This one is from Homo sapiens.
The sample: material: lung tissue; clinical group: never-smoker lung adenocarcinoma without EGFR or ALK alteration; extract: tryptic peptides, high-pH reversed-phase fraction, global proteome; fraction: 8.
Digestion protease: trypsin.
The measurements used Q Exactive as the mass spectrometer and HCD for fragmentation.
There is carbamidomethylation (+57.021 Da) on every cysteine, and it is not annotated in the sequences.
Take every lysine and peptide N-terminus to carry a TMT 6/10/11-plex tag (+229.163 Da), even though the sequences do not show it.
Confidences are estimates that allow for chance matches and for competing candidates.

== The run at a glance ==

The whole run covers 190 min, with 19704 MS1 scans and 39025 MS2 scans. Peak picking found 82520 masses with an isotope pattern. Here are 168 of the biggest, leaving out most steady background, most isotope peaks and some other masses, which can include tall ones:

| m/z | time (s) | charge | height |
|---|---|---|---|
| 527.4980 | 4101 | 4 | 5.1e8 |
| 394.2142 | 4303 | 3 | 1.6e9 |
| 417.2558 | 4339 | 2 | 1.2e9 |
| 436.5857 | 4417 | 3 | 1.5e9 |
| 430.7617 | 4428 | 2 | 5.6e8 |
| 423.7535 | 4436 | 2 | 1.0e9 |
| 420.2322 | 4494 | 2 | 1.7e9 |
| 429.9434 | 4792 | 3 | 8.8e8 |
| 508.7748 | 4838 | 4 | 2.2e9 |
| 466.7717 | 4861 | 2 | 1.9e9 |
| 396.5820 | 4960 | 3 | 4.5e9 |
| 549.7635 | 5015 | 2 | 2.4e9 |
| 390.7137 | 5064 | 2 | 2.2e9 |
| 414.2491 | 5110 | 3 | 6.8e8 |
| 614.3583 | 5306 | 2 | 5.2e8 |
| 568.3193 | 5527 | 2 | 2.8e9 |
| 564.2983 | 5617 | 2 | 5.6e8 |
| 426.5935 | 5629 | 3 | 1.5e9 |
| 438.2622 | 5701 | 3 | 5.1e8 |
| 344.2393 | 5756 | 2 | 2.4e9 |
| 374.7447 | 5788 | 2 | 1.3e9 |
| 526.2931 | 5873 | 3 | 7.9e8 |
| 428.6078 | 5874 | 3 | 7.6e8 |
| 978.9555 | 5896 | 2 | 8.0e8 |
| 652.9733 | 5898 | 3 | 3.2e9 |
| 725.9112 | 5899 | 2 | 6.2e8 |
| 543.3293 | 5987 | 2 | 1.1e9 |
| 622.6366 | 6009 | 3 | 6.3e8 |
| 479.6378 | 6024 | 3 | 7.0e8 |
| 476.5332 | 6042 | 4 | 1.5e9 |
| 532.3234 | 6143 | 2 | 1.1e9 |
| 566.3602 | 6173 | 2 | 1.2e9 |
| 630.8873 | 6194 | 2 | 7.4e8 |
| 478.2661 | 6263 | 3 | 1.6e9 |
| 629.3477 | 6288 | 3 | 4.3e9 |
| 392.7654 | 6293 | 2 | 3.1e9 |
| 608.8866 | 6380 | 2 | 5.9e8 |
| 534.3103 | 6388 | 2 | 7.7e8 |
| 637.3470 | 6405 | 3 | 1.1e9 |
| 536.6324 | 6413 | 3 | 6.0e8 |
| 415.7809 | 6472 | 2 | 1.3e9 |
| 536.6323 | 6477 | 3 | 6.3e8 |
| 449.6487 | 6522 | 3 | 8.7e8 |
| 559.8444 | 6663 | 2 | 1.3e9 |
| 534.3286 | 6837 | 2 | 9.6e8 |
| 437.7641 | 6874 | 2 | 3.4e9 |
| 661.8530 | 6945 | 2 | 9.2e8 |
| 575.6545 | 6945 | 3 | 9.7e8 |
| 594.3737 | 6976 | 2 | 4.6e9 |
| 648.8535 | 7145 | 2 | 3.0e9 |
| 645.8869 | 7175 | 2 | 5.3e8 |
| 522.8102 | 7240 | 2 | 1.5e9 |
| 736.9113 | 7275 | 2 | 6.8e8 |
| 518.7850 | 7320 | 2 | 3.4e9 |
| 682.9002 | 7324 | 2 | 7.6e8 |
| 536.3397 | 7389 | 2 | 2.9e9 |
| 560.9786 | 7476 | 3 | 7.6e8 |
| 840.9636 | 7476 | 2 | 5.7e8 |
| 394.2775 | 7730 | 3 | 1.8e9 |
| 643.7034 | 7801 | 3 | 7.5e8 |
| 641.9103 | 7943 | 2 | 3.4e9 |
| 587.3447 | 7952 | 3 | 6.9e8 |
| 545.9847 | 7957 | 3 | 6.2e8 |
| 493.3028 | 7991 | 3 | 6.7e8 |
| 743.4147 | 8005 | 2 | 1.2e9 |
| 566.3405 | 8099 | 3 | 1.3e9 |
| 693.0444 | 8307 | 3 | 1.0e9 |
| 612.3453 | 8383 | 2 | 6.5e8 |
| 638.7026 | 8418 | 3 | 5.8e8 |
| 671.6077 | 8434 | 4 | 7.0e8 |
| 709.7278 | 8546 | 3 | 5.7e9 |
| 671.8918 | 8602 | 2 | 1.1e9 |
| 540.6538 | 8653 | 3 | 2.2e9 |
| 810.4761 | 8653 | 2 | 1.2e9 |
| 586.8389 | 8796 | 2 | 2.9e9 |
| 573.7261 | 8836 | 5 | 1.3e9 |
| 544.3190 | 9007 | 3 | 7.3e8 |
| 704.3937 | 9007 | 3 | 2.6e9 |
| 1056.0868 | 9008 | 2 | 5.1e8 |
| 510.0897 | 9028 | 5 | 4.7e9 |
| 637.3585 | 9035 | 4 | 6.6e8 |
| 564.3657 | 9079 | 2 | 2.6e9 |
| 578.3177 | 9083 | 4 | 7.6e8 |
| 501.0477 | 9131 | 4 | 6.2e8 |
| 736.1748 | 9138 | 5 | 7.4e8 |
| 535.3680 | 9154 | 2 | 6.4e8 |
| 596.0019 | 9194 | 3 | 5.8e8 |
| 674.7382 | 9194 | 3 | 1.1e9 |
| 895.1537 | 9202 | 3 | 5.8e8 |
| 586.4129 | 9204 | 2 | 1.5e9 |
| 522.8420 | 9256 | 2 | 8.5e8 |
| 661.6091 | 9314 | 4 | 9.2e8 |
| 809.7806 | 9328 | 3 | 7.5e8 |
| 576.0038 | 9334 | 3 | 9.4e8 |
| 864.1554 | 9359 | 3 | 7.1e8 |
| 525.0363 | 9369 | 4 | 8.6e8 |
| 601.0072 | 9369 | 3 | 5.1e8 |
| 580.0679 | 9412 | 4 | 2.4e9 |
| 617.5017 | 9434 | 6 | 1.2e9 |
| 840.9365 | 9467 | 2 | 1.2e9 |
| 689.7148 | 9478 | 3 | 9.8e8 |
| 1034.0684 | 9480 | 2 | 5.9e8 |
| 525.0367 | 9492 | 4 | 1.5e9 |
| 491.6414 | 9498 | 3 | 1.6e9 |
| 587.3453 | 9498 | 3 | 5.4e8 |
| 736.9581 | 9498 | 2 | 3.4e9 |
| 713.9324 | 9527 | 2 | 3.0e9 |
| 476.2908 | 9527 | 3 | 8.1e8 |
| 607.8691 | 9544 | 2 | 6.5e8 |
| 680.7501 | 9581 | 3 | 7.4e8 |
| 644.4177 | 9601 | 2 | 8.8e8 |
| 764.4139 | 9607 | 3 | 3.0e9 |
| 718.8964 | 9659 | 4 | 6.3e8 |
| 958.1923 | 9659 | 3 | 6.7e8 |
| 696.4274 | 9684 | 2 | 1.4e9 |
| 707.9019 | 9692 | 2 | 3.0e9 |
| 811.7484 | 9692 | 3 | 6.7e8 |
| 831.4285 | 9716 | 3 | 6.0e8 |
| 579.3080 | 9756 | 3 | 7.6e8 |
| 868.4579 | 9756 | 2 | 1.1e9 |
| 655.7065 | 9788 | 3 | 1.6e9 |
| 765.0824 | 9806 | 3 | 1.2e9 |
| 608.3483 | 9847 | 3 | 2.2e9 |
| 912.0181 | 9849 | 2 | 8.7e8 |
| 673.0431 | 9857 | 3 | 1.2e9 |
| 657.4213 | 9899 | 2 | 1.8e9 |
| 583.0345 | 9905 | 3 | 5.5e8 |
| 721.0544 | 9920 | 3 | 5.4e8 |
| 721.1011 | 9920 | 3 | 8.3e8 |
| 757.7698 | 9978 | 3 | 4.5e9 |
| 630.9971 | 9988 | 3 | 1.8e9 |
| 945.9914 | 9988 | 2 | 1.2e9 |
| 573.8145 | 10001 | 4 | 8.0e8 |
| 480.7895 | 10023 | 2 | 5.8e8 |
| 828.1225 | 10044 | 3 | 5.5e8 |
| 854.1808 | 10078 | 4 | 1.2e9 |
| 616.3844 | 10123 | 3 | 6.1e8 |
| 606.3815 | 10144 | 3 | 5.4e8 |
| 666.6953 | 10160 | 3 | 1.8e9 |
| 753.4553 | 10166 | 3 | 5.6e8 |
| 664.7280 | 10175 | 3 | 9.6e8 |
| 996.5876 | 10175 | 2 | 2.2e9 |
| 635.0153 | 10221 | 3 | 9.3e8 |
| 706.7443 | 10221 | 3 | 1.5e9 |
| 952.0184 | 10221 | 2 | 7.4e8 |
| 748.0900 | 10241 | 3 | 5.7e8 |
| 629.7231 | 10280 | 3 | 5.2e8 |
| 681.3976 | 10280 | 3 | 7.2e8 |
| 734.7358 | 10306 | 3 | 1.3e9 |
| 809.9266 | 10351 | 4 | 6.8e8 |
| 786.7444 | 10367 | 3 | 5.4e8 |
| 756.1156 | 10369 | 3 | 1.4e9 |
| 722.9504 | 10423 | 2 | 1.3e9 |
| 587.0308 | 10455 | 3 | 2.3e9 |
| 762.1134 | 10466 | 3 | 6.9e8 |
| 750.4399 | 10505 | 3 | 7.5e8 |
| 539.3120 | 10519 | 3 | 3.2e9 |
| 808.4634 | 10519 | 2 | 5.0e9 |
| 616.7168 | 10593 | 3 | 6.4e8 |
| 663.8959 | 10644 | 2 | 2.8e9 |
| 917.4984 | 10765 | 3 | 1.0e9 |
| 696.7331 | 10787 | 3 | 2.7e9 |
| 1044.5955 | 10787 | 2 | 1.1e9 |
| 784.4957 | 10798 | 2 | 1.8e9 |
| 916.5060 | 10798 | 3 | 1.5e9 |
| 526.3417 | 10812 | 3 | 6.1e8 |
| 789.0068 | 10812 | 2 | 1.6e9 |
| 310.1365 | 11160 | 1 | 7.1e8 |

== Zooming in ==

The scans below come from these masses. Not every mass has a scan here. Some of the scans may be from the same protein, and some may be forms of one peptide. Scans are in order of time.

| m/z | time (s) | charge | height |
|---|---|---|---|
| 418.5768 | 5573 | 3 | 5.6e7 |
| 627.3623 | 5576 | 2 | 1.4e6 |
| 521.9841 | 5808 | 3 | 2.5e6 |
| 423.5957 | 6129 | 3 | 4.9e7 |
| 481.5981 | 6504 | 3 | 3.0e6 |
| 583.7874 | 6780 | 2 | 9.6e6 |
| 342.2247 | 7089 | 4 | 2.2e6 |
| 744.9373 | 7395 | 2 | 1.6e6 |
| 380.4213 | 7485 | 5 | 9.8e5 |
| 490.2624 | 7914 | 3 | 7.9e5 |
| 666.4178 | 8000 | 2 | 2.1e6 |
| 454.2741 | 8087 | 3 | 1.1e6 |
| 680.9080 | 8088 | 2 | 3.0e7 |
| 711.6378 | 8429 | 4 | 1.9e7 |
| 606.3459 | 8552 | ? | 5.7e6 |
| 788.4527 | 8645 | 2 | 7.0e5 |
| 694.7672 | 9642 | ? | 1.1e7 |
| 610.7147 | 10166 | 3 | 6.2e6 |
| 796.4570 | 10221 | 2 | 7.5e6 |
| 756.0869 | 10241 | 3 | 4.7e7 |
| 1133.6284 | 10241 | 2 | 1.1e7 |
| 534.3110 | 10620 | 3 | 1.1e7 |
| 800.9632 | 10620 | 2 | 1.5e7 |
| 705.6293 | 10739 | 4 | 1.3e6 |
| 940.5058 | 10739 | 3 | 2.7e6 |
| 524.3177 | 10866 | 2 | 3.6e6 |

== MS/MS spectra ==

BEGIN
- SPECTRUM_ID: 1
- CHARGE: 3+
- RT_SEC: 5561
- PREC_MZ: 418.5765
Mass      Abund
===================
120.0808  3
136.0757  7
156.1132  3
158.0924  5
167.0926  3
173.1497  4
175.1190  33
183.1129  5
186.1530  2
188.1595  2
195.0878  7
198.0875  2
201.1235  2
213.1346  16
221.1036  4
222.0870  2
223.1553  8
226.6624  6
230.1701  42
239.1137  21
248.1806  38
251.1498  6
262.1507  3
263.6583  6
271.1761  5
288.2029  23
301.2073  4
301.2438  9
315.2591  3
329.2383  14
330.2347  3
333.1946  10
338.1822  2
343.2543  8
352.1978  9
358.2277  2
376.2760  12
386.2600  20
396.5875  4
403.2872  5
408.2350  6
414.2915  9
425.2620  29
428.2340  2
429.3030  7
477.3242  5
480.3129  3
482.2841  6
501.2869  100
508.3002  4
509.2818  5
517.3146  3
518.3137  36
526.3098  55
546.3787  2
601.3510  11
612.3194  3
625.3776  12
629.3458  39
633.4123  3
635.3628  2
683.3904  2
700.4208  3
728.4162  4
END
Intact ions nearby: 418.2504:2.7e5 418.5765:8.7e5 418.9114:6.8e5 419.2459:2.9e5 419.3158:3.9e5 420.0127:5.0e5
Ions assigned:
mz,ion
175.12,y1
288.20,y2
425.26,y3
213.13,y3²⁺
526.31,y4
263.66,y4²⁺
625.38,y5
329.24,b1
386.26,b2
501.29,b3
629.35,b4
728.42,b5
158.09,y1-NH3
271.18,y2-NH3
408.24,y3-NH3
508.30,y4-H2O
509.28,y4-NH3
612.32,b4-NH3
301.24,a1
601.35,a4
700.42,a5
183.11,internal VT-H2O
201.12,internal VT
221.10,internal TH-H2O
223.16,internal HI-CO
239.11,internal TH
251.15,internal HI
338.18,internal VTH
352.20,internal THI
230.17,whole tag
Peptide: VGDQVTHIR [99%]

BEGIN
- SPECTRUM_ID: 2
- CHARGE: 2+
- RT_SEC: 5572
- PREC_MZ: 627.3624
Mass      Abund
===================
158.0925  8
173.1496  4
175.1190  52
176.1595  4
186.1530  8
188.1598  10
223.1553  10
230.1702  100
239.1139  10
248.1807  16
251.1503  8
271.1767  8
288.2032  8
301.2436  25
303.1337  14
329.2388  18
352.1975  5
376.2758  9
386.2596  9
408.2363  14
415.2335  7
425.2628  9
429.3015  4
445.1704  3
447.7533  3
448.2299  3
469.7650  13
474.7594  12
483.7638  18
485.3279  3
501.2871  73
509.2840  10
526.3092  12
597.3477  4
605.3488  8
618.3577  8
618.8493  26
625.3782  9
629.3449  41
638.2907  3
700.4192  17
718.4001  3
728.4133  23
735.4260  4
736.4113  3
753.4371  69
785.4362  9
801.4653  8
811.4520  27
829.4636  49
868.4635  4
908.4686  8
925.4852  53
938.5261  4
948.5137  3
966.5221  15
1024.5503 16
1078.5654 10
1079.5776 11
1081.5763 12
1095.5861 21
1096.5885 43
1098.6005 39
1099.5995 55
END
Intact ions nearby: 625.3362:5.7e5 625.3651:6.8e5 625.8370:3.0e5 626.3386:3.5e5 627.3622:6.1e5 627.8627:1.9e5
The same neutral mass as scan 1, in a different charge state and at about the same time. Shared peaks include that scan's b3, b4, b5, y1, y2, y3, y4 and y5.
Ions assigned:
mz,ion
175.12,y1
288.20,y2
425.26,y3
526.31,y4
625.38,y5
753.44,y6
868.46,y7
925.49,y8
329.24,b1
386.26,b2
501.29,b3
629.34,b4
728.41,b5
829.46,b6
966.52,b7
483.76,b7²⁺
158.09,y1-NH3
271.18,y2-NH3
408.24,y3-NH3
509.28,y4-NH3
735.43,y6-H2O
736.41,y6-NH3
811.45,b6-H2O
948.51,b7-H2O
474.76,b7-H2O²⁺
301.24,a1
700.42,a5
801.47,a6
938.53,a7
618.36,precursor-H2O²⁺
618.85,precursor-NH3²⁺
223.16,internal HI-CO
239.11,internal TH
251.15,internal HI
352.20,internal THI
230.17,whole tag
Peptide: VGDQVTHIR [99%]

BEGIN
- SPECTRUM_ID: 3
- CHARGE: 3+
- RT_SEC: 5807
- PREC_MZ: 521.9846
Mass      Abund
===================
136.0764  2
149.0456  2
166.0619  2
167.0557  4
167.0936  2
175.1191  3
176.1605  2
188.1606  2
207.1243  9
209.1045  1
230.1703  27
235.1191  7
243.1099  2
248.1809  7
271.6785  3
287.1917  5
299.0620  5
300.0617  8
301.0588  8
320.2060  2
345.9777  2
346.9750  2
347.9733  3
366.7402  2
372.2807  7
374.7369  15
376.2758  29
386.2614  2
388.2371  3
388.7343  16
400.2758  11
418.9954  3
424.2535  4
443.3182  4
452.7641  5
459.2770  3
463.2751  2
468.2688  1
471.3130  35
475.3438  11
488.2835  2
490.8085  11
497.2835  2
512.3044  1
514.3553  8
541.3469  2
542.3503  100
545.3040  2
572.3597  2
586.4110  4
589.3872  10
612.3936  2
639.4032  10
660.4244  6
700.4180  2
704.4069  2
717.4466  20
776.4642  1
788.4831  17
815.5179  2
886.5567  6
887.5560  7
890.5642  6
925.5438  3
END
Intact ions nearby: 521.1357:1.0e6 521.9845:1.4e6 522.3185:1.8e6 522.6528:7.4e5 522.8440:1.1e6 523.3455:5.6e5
Ions assigned:
mz,ion
376.28,y1
475.34,y2
589.39,y3
660.42,y4
717.45,y5
788.48,y6
925.54,y7
463.28,y7²⁺
287.19,b1
400.28,b2
471.31,b3
542.35,b4
639.40,b5
776.46,b6
388.73,b6²⁺
424.25,b7²⁺
452.76,b8²⁺
488.28,b9²⁺
545.30,b10²⁺
572.36,y3-NH3
700.42,y5-NH3
372.28,a2
443.32,a3
514.36,a4
207.12,internal PH-CO
209.10,internal HA
235.12,internal PH
243.11,internal GAN
230.17,whole tag
Peptide: GIAAPHAGANVK [99%]

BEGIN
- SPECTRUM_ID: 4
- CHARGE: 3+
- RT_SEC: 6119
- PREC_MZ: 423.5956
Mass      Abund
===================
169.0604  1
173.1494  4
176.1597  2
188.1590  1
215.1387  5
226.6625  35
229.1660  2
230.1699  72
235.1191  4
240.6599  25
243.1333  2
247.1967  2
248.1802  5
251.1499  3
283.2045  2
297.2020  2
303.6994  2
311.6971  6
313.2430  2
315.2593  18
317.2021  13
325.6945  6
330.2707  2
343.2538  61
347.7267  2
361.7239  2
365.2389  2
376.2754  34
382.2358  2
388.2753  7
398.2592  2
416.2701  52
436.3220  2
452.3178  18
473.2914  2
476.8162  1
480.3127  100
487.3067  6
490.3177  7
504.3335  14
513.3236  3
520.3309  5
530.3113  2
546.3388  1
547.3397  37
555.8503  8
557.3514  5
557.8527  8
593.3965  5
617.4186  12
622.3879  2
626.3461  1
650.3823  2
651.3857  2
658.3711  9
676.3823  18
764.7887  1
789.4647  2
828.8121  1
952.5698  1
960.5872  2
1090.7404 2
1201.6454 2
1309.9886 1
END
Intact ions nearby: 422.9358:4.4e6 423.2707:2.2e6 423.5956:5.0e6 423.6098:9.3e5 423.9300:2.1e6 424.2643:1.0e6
Ions assigned:
mz,ion
376.28,y1
490.32,y2
547.34,y3
676.38,y4
789.46,y5
343.25,b1
480.31,b2
240.66,b2²⁺
593.40,b3
297.20,b3²⁺
361.72,b4²⁺
473.29,y2-NH3
530.31,y3-NH3
658.37,y4-H2O
315.26,a1
452.32,a2
215.14,internal LE-CO
243.13,internal LE
251.15,internal HL
230.17,whole tag
Peptide: LHLEGNK [99%]

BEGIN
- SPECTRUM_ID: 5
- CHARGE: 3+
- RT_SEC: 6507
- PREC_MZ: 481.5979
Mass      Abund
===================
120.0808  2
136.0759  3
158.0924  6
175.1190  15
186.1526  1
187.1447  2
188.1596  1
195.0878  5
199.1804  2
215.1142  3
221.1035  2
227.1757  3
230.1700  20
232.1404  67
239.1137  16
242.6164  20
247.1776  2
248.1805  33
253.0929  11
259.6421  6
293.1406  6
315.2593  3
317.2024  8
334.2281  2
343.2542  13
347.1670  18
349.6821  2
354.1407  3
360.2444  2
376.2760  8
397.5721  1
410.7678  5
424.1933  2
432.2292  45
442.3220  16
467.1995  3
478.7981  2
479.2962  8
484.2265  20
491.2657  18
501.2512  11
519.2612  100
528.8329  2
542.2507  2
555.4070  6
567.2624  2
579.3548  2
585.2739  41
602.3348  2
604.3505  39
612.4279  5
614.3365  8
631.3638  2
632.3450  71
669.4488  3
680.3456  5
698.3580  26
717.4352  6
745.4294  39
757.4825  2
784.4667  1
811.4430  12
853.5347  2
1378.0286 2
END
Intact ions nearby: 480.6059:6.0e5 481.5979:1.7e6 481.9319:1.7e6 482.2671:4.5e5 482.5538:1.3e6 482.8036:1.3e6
Ions assigned:
mz,ion
175.12,y1
232.14,y2
347.17,y3
484.23,y4
242.62,y4²⁺
585.27,y5
293.14,y5²⁺
698.36,y6
349.68,y6²⁺
811.44,y7
317.20,b1
432.23,b2
519.26,b3
632.35,b4
745.43,b5
158.09,y1-NH3
215.11,y2-NH3
467.20,y4-NH3
567.26,y5-H2O
680.35,y6-H2O
501.25,b3-H2O
614.34,b4-H2O
491.27,a3
604.35,a4
717.44,a5
199.18,internal IL-CO
221.10,internal TH-H2O
227.18,internal IL
239.11,internal TH
253.09,internal HD
354.14,internal THD
230.17,whole tag
Peptide: SDSILLTHDGR [99%]

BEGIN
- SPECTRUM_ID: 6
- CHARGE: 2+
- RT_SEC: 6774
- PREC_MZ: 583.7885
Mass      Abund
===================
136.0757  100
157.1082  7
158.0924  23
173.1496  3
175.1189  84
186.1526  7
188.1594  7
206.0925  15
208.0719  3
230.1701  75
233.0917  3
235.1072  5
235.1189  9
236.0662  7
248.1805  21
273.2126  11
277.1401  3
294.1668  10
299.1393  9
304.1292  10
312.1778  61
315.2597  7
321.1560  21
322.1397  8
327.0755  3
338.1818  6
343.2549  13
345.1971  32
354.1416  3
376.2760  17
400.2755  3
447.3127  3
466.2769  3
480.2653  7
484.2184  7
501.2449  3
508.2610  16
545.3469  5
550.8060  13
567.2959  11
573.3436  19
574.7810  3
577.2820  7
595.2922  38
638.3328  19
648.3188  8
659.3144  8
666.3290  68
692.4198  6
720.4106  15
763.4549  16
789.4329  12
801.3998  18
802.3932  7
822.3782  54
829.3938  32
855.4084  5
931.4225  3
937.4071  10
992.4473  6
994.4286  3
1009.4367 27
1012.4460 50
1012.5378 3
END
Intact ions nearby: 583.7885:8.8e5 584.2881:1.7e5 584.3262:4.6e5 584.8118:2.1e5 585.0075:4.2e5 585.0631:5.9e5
Ions assigned:
mz,ion
175.12,y1
338.18,y2
501.24,y3
659.31,y5
822.38,y6
345.20,b1
508.26,b2
595.29,b3
666.33,b4
829.39,b5
992.45,b6
157.11,y1-H2O
158.09,y1-NH3
321.16,y2-NH3
484.22,y3-NH3
577.28,b3-H2O
648.32,b4-H2O
480.27,a2
567.30,a3
638.33,a4
801.40,a5
574.78,precursor-H2O²⁺
235.11,internal AY
304.13,internal YSA-H2O
322.14,internal YSA
136.08,imm Y
230.17,whole tag
Peptide: DYSAYYR [99%]

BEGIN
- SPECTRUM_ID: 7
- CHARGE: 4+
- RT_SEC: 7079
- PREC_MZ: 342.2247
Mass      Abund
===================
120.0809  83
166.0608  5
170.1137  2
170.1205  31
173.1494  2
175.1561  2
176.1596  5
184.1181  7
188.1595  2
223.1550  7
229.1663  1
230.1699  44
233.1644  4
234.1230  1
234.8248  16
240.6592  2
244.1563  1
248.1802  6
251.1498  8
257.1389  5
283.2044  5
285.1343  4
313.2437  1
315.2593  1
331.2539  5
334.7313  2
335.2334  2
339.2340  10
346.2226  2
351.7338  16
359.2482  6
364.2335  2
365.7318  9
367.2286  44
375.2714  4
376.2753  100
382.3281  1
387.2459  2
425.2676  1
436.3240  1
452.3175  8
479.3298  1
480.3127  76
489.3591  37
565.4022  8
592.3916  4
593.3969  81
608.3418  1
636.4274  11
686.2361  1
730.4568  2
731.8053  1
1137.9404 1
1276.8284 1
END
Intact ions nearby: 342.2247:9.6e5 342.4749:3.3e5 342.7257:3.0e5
Ions assigned:
mz,ion
376.28,y1
489.36,y2
636.43,y3
387.25,y4²⁺
367.23,b1
184.12,b1²⁺
480.31,b2
240.66,b2²⁺
593.40,b3
730.46,b4
365.73,b4²⁺
244.16,b4³⁺
359.25,y1-NH3
339.23,a1
452.32,a2
565.40,a3
223.16,internal IH-CO
251.15,internal IH
257.14,internal HF-CO
285.13,internal HF
364.23,internal LIH
120.08,imm F
230.17,whole tag
Peptide: HLIHFLK [99%]

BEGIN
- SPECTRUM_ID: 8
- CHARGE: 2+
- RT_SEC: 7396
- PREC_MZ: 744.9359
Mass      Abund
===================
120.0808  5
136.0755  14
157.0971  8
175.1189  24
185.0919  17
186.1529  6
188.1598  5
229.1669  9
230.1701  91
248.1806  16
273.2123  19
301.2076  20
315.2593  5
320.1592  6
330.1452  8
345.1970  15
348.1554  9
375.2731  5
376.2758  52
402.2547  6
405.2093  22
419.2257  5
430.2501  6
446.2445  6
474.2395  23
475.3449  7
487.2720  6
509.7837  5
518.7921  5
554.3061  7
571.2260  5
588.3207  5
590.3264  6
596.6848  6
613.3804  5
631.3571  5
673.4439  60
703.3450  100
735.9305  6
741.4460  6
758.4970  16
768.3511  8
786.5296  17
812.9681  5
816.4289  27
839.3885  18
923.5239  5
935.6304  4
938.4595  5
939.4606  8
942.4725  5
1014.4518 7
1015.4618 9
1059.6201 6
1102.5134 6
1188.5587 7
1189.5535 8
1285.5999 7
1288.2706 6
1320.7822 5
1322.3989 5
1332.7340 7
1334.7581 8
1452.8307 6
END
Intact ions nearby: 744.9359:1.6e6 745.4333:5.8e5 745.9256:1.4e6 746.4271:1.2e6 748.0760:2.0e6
Ions assigned:
mz,ion
376.28,y1
475.34,y2
673.44,y4
786.53,y5
1059.62,y8
301.21,b1
430.25,b2
487.27,b3
588.32,b4
703.35,b5
816.43,b6
273.21,a1
402.25,a2
735.93,precursor-H2O²⁺
230.17,whole tag
Peptide: AEGTDIPTVK [99%]

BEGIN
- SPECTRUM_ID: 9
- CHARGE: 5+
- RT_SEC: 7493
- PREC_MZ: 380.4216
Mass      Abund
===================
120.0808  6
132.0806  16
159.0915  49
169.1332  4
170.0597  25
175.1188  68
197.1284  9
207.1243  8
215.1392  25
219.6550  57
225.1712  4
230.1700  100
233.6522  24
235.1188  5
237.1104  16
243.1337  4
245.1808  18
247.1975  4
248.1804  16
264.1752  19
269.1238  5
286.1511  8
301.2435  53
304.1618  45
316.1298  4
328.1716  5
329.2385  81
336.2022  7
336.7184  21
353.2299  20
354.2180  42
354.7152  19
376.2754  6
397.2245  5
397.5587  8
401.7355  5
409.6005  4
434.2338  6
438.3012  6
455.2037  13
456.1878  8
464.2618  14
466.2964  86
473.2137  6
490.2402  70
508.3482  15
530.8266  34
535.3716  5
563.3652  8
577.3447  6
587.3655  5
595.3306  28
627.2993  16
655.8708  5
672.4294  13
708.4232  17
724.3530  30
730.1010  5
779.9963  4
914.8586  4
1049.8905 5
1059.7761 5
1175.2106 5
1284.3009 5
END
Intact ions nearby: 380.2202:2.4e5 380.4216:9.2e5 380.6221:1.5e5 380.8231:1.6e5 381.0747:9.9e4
Ions assigned:
mz,ion
175.12,y1
304.16,y2
490.24,y3
627.30,y4
724.35,y5
595.33,y9²⁺
397.22,y9³⁺
329.24,b1
466.30,b2
233.65,b2²⁺
708.42,b4
354.72,b4²⁺
530.83,b7²⁺
354.22,b7³⁺
587.37,b8²⁺
286.15,y2-H2O
473.21,y3-NH3
237.11,y3-NH3²⁺
301.24,a1
438.30,a2
169.13,internal PV-CO
197.13,internal PV
207.12,internal PH-CO
215.14,internal LE-CO
235.12,internal PH
243.13,internal LE
316.13,internal WE
353.23,internal PVR
563.37,internal PVRIP
159.09,imm W
230.17,whole tag
397.56,y9³⁺ isotope
Peptide: VHLEPVRIPHWER selected as M+1 [99%]

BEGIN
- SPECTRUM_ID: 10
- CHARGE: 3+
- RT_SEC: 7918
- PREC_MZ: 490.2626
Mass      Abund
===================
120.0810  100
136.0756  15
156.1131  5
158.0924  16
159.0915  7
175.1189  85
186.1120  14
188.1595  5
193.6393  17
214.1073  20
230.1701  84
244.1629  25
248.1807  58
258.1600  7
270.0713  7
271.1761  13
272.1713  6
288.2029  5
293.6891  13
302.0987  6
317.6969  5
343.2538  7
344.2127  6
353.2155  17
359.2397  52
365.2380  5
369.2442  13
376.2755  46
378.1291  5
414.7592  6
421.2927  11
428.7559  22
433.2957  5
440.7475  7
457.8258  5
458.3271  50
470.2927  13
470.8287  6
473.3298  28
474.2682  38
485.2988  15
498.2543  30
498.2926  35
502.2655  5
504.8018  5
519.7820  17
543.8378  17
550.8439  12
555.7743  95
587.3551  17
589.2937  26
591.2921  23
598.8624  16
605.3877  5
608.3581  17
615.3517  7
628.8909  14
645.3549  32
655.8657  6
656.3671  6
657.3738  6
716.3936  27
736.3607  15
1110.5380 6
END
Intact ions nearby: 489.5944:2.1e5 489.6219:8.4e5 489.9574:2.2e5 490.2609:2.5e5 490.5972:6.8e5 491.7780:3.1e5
Ions assigned:
mz,ion
175.12,y1
288.20,y2
359.24,y3
474.27,y4
589.29,y5
736.36,y6
193.64,b1²⁺
258.16,b2²⁺
440.75,b5²⁺
1110.54,b7
555.77,b7²⁺
591.29,b8²⁺
158.09,y1-NH3
271.18,y2-NH3
645.35,b3-NH3
716.39,b4-NH3
302.10,internal DDA
378.13,internal FDD
120.08,imm F
230.17,whole tag
Peptide: REFAFDDALR [99%]

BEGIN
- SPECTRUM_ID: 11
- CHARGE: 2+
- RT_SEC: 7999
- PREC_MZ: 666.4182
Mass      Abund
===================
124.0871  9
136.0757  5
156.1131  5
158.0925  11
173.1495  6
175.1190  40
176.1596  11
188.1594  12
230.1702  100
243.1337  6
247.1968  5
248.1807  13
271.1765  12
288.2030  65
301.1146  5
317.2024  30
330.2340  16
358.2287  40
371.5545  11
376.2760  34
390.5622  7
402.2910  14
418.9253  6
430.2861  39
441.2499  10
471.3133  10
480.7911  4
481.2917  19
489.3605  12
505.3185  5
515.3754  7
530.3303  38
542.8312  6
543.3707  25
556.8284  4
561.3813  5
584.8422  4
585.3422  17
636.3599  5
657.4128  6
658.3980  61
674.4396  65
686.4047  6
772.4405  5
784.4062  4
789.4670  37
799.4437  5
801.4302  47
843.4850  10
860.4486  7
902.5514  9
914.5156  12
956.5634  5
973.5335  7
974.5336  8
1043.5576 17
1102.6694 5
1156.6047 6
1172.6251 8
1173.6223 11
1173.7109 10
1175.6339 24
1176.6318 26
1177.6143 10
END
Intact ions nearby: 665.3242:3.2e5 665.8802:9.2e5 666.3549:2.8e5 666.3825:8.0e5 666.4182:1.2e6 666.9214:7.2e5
Ions assigned:
mz,ion
376.28,y1
489.36,y2
674.44,y4
789.47,y5
902.55,y6
317.20,b1
430.29,b2
543.37,b3
658.40,b4
843.49,b6
956.56,b7
772.44,y5-NH3
402.29,a2
515.38,a3
657.41,precursor-H2O²⁺
301.11,internal N[Deamidated]GQ
230.17,whole tag
Peptide: SLIN[Deamidated]GQIK [99%]

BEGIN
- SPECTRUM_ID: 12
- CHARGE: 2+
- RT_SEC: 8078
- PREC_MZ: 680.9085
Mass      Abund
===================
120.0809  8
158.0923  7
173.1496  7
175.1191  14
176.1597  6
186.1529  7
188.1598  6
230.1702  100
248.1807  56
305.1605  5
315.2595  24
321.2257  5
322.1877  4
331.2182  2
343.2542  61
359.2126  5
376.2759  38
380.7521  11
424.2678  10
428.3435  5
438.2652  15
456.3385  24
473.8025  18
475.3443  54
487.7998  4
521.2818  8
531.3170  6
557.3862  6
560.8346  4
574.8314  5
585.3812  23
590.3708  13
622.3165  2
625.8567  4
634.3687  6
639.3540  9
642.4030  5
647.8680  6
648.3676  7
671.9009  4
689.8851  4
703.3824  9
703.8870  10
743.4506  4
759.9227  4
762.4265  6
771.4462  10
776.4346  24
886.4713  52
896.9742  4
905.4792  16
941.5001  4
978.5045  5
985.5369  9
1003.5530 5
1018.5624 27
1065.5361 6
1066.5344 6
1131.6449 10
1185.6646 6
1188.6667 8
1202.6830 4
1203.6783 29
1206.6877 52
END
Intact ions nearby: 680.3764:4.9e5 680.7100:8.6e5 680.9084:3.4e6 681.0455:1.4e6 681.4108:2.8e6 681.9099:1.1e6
Ions assigned:
mz,ion
376.28,y1
475.34,y2
590.37,y3
776.43,y5
905.48,y6
1018.56,y7
343.25,b1
456.34,b2
585.38,b3
642.40,b4
771.45,b5
886.47,b6
985.54,b7
315.26,a1
428.34,a2
557.39,a3
743.45,a5
671.90,precursor-H2O²⁺
230.17,whole tag
Peptide: LLEGEDVK [99%]

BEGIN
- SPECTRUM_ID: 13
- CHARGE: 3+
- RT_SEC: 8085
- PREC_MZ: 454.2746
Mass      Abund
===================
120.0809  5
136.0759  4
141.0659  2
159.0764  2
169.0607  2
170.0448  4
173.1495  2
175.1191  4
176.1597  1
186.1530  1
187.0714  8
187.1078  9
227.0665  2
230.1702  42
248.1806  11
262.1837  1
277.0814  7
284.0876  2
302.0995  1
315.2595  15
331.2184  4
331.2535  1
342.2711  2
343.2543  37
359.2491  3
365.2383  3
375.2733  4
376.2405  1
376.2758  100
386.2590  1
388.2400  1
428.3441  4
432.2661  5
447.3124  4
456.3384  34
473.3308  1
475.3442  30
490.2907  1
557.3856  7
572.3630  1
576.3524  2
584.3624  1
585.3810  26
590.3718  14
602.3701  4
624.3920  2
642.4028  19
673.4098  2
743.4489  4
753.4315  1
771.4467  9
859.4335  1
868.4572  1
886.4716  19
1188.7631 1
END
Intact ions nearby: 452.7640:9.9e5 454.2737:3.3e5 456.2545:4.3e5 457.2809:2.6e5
Same neutral mass as scan 12, at another charge and at about the same time. Recurring here: scan 12's b2, b3, b4, b5, b6, y1, y2 and y3.
Ions assigned:
mz,ion
376.28,y1
475.34,y2
590.37,y3
343.25,b1
456.34,b2
585.38,b3
642.40,b4
771.45,b5
886.47,b6
359.25,y1-NH3
572.36,y3-H2O
624.39,b4-H2O
753.43,b5-H2O
868.46,b6-H2O
315.26,a1
428.34,a2
557.39,a3
743.45,a5
159.08,internal EG-CO
169.06,internal EG-H2O
187.07,internal EG
284.09,internal GED-H2O
302.10,internal GED
230.17,whole tag
Peptide: LLEGEDVK [99%]

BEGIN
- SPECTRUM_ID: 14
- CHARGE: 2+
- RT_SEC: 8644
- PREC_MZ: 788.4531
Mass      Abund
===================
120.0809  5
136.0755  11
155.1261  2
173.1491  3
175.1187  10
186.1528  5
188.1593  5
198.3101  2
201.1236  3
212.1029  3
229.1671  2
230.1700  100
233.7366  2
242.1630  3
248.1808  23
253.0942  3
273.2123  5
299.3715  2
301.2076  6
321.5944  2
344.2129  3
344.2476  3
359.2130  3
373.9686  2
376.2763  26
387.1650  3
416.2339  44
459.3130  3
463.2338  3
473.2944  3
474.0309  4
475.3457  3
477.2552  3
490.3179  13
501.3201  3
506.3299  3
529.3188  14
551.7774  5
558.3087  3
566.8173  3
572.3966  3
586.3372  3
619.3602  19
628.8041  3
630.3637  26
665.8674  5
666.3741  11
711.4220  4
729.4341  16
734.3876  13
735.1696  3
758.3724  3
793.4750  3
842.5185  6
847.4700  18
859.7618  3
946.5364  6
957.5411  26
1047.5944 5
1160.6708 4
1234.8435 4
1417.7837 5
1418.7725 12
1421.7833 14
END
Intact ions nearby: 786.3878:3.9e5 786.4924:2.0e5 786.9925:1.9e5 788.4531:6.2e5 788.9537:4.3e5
Ions assigned:
mz,ion
376.28,y1
490.32,y2
619.36,y3
734.39,y4
847.47,y5
946.54,y6
1047.59,y7
1160.67,y8
301.21,b1
416.23,b2
529.32,b3
630.36,b4
729.43,b5
842.52,b6
957.54,b7
473.29,y2-NH3
711.42,b5-H2O
273.21,a1
501.32,a3
201.12,internal TV
230.17,whole tag
Peptide: ADLTVLDENK [99%]

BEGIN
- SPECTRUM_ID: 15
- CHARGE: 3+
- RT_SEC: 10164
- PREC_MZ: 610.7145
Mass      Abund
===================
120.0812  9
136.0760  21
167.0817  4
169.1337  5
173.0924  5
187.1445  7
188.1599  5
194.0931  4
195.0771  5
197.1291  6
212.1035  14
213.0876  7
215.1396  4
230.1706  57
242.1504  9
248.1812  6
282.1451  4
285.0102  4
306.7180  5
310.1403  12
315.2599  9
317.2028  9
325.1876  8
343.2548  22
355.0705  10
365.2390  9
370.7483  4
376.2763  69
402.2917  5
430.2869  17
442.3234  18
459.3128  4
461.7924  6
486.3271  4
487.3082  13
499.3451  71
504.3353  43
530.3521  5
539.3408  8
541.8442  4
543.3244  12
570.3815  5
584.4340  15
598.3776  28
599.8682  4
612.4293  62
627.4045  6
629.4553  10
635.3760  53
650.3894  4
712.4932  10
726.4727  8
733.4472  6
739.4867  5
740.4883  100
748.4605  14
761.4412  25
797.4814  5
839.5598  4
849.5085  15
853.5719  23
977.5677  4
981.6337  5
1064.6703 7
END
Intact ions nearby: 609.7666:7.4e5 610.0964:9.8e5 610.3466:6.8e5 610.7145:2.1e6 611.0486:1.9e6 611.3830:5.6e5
Ions assigned:
mz,ion
376.28,y1
504.34,y2
635.38,y3
748.46,y4
849.51,y5
977.57,y6
343.25,b1
442.32,b2
499.35,b3
612.43,b4
740.49,b5
853.57,b6
981.63,b7
486.33,y2-H2O
487.31,y2-NH3
1064.67,b8-H2O
315.26,a1
584.43,a4
712.49,a5
187.14,internal TL-CO
197.13,internal TL-H2O
215.14,internal TL
242.15,internal IQ
230.17,whole tag
Peptide: LVGIQIQTLMQK [99%]

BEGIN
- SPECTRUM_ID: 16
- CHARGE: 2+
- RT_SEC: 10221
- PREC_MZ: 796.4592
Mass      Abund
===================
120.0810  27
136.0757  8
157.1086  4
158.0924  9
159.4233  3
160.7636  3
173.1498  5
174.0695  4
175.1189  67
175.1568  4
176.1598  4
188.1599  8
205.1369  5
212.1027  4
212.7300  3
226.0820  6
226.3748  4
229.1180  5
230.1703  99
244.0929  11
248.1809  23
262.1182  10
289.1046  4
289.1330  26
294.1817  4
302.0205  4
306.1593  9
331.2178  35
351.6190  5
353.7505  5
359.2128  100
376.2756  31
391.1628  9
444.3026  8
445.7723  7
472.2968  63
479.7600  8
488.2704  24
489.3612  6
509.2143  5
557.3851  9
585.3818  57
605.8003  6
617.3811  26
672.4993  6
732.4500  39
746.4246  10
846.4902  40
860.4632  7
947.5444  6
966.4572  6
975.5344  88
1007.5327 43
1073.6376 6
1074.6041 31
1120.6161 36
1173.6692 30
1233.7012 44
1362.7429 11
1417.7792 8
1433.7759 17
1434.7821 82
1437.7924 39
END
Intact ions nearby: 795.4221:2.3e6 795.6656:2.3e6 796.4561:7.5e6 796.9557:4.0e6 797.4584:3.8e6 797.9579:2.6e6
Ions assigned:
mz,ion
175.12,y1
306.16,y2
617.38,y5
746.42,y6
860.46,y7
1007.53,y8
1120.62,y9
1233.70,y10
359.21,b1
472.30,b2
585.38,b3
732.45,b4
846.49,b5
975.53,b6
1074.60,b7
1173.67,b8
157.11,y1-H2O
158.09,y1-NH3
289.13,y2-NH3
331.22,a1
444.30,a2
557.39,a3
947.54,a6
226.08,internal NE-H2O
229.12,internal EV
244.09,internal NE
262.12,internal FN
391.16,internal FNE
120.08,imm F
230.17,whole tag
Peptide: ELLFNEVVIMR [99%]

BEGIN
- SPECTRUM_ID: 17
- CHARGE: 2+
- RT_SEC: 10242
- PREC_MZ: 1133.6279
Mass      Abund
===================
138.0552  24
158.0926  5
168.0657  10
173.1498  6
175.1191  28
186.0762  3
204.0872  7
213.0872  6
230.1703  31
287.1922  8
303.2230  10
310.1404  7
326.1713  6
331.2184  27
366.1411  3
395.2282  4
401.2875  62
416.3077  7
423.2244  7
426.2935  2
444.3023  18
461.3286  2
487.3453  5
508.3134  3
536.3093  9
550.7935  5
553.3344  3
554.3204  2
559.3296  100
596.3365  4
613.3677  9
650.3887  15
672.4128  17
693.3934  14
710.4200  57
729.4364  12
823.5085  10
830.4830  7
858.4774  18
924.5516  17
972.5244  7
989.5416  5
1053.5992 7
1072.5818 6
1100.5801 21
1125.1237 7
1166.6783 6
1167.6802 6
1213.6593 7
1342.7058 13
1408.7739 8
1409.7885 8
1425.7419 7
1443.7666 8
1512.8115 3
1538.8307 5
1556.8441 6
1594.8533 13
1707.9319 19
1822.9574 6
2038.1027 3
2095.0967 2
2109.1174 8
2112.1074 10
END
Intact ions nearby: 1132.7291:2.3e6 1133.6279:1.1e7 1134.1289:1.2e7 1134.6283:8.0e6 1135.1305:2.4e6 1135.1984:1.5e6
Ions assigned:
mz,ion
175.12,y1
401.29,y3
613.37,y5
710.42,y6
823.51,y7
924.55,y8
1053.60,y9
1166.68,y10
1408.77,y12
1594.85,y14
1707.93,y15
1822.96,y16
331.22,b1
444.30,b2
559.33,b3
672.41,b4
729.44,b5
858.48,b6
972.52,b7
1100.58,b8
1213.66,b9
1342.71,b10
1443.77,b11
1556.84,b12
158.09,y1-NH3
596.34,y5-NH3
693.39,y6-NH3
426.29,b2-H2O
1425.74,b11-H2O
1538.83,b12-H2O
303.22,a1
416.31,a2
830.48,a6
1072.58,a8
1125.12,precursor-NH3²⁺
213.09,internal PD
310.14,internal PPD
326.17,internal PDL
423.22,internal LPPD
536.31,internal PPDLL
230.17,whole tag
1167.68,y10 isotope
1409.79,y12 isotope
Peptide: TLDLGENQLETLPPDLLR [99%]

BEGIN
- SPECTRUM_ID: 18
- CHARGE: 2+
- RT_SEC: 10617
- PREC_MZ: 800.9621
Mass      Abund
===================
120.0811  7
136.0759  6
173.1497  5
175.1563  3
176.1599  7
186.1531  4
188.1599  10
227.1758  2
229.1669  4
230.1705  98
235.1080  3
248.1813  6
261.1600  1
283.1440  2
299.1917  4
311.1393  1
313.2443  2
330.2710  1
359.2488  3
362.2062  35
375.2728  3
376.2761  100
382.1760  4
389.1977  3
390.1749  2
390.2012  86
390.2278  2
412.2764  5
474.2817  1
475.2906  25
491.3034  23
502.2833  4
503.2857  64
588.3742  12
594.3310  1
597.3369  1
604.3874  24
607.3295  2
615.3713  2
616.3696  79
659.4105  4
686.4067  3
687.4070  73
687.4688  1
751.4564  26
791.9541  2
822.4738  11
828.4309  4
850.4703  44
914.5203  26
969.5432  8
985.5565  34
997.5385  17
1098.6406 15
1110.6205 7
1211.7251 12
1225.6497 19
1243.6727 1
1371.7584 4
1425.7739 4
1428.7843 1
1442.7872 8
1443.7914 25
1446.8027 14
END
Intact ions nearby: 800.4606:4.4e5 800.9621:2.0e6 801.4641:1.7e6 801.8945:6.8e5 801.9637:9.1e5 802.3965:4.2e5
Ions assigned:
mz,ion
376.28,y1
491.30,y2
604.39,y3
751.46,y4
914.52,y5
985.56,y6
1098.64,y7
1211.73,y8
390.20,b1
503.29,b2
616.37,b3
687.41,b4
850.47,b5
997.54,b6
1110.62,b7
1225.65,b8
359.25,y1-NH3
474.28,y2-NH3
362.21,a1
475.29,a2
588.37,a3
659.41,a4
822.47,a5
969.54,a6
791.95,precursor-H2O²⁺
227.18,internal LL
235.11,internal AY
261.16,internal FL
283.14,internal YF-CO
311.14,internal YF
382.18,internal AYF
120.08,imm F
136.08,imm Y
230.17,whole tag
Peptide: CLLAYFLDK [99%]

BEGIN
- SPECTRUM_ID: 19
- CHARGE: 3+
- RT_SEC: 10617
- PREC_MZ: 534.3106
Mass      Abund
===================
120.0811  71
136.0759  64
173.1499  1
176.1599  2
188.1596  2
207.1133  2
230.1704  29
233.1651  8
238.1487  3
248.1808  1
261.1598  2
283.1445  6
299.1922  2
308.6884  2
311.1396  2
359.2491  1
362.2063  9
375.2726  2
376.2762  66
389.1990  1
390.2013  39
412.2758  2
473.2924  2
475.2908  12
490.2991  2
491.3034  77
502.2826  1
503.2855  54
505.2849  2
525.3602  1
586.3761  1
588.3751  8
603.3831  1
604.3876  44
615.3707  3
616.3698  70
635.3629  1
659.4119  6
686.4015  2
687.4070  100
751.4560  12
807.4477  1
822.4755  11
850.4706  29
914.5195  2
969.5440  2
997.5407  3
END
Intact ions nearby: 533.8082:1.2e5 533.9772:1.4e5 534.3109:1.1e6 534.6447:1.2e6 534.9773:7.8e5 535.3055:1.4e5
The same neutral mass as scan 18, in a different charge state and at about the same time. Shared peaks include that scan's b4, b5, b6, y1, y2, y3, y4 and y5.
Ions assigned:
mz,ion
376.28,y1
491.30,y2
604.39,y3
751.46,y4
914.52,y5
390.20,b1
503.29,b2
616.37,b3
687.41,b4
850.47,b5
997.54,b6
359.25,y1-NH3
473.29,y2-H2O
586.38,y3-H2O
362.21,a1
475.29,a2
588.38,a3
659.41,a4
822.48,a5
969.54,a6
233.17,internal FL-CO
261.16,internal FL
283.14,internal YF-CO
311.14,internal YF
120.08,imm F
136.08,imm Y
230.17,whole tag
Peptide: CLLAYFLDK [99%]

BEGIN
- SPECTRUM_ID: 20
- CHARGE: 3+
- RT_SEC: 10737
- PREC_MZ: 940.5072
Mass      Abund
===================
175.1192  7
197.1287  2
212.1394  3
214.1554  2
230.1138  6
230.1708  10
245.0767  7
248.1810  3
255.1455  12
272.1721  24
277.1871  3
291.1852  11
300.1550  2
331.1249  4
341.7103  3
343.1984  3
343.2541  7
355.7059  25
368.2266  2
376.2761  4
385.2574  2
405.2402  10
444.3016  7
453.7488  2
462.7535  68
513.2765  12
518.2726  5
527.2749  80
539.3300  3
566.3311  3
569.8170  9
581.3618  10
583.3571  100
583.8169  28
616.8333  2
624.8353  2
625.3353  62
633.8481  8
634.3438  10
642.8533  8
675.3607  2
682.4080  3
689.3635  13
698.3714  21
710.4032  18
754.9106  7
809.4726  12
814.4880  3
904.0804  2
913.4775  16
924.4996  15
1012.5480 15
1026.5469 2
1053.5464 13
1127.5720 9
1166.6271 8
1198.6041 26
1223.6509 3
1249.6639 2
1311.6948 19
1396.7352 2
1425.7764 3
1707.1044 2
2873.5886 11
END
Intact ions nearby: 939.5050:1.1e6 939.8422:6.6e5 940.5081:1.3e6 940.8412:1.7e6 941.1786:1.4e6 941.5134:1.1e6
Ions assigned:
mz,ion
175.12,y1
272.17,y2
385.26,y3
583.36,y5
913.48,y8
1012.55,y9
1127.57,y10
1198.60,y11
1311.69,y12
343.25,b1
444.30,b2
581.36,b3
291.19,b3²⁺
710.40,b4
355.71,b4²⁺
809.47,b5
405.24,b5²⁺
924.50,b6
462.75,b6²⁺
1053.55,b7
527.27,b7²⁺
1166.63,b8
583.82,b8²⁺
634.34,b9²⁺
754.91,b11²⁺
255.15,y2-NH3
368.23,y3-NH3
566.33,y5-NH3
453.75,b6-H2O²⁺
518.27,b7-H2O²⁺
1249.66,b9-H2O
625.34,b9-H2O²⁺
689.36,b10-H2O²⁺
682.41,a4
230.11,internal TQ
245.08,internal DE
300.16,internal IAD
331.12,internal SQD
343.20,internal LTQ
230.17,whole tag
Peptide: ITHEVDELTQIIADVSQDPTLPR [99%]

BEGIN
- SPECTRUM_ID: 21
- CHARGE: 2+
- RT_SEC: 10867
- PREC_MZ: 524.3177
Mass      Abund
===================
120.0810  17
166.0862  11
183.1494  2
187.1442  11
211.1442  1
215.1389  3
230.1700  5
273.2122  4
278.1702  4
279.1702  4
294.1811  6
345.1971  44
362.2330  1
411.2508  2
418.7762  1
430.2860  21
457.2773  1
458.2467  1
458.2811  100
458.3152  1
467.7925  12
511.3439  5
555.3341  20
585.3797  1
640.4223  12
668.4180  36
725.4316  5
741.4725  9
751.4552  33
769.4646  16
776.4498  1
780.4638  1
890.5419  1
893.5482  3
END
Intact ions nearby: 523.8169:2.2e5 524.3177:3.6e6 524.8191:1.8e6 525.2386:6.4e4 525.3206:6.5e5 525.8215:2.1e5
Ions assigned:
mz,ion
166.09,y1
279.17,y2
345.20,b1
458.28,b2
555.33,b3
668.42,b4
769.46,b5
751.46,b5-H2O
430.29,a2
640.42,a4
741.47,a5
183.15,internal LP-CO
187.14,internal LT-CO
211.14,internal LP
215.14,internal LT
120.08,imm F
230.17,whole tag
Peptide: DLPLTLF [99%]

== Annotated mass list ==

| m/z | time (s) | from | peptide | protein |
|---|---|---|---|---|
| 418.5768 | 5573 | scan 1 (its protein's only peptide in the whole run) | VGDQVTHIR | PTPN6 (rests on one peptide) |
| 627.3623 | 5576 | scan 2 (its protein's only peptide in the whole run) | VGDQVTHIR | PTPN6 (rests on one peptide) |
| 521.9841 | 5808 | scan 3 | GIAAPHAGANVK | ZC2HC1A |
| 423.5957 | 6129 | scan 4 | LHLEGNK | LRG1 |
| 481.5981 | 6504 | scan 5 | SDSILLTHDGR | PAK4 |
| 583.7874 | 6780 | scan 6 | DYSAYYR | KRT20 (or a close relative) |
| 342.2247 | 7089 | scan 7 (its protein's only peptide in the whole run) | HLIHFLK | VIPAS39 (rests on one peptide) |
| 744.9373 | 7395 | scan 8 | AEGTDIPTVK | ZC2HC1A |
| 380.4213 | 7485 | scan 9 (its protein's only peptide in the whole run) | VHLEPVRIPHWER selected as M+1 | CPQ (rests on one peptide) |
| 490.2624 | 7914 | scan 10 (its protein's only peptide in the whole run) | REFAFDDALR | TBC1D25 (rests on one peptide) |
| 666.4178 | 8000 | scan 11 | SLIN[Deamidated]GQIK | TCN1 |
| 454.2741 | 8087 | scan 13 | LLEGEDVK | KRT20 (or a close relative) |
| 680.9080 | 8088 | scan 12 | LLEGEDVK | KRT20 (or a close relative) |
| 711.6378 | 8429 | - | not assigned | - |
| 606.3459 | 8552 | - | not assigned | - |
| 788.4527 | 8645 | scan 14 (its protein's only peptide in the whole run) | ADLTVLDENK | ANKRD52 (rests on one peptide) |
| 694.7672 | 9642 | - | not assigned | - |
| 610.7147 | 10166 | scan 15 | LVGIQIQTLMQK | TCN1 |
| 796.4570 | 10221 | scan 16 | ELLFNEVVIMR | PAK4 (or a close relative) |
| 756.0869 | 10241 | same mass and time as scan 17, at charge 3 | TLDLGENQLETLPPDLLR | LRG1 |
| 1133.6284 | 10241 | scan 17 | TLDLGENQLETLPPDLLR | LRG1 |
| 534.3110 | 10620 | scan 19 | CLLAYFLDK | PFKFB2 (or a close relative) |
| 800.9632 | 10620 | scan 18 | CLLAYFLDK | PFKFB2 (or a close relative) |
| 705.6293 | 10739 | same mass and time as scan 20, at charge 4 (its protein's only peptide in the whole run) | ITHEVDELTQIIADVSQDPTLPR | POLR2I (rests on one peptide) |
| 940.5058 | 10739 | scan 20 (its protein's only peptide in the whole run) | ITHEVDELTQIIADVSQDPTLPR | POLR2I (rests on one peptide) |
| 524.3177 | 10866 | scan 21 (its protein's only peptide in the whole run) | DLPLTLF | RBKS (rests on one peptide) |

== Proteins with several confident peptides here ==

- Scans 3 and 8: 2 peptides of Zinc finger C2HC domain-containing protein 1A (ZC2HC1A, Q96GY0). These scans cover residues 56-65 and 228-239 of its 325 residues.
- Scans 4 and 17: 2 peptides of Leucine-rich alpha-2-glycoprotein (LRG1, P02750). These scans cover residues 192-209 and 217-223 of its 347 residues.
- Scans 5 and 16: 2 peptides of Serine/threonine-protein kinase PAK 4 (PAK4, O96013). These scans cover residues 361-371 and 443-453 of its 591 residues. 1 of the peptides could also come from a close relative.
- Scans 6, 12 and 13: 2 peptides of Keratin, type I cytoskeletal 20 (KRT20, P35900). These scans cover residues 116-122 and 373-380 of its 424 residues.
- Scans 11 and 15: 2 peptides of Transcobalamin-1 (TCN1, P20061). These scans cover residues 63-74 and 201-208 of its 433 residues.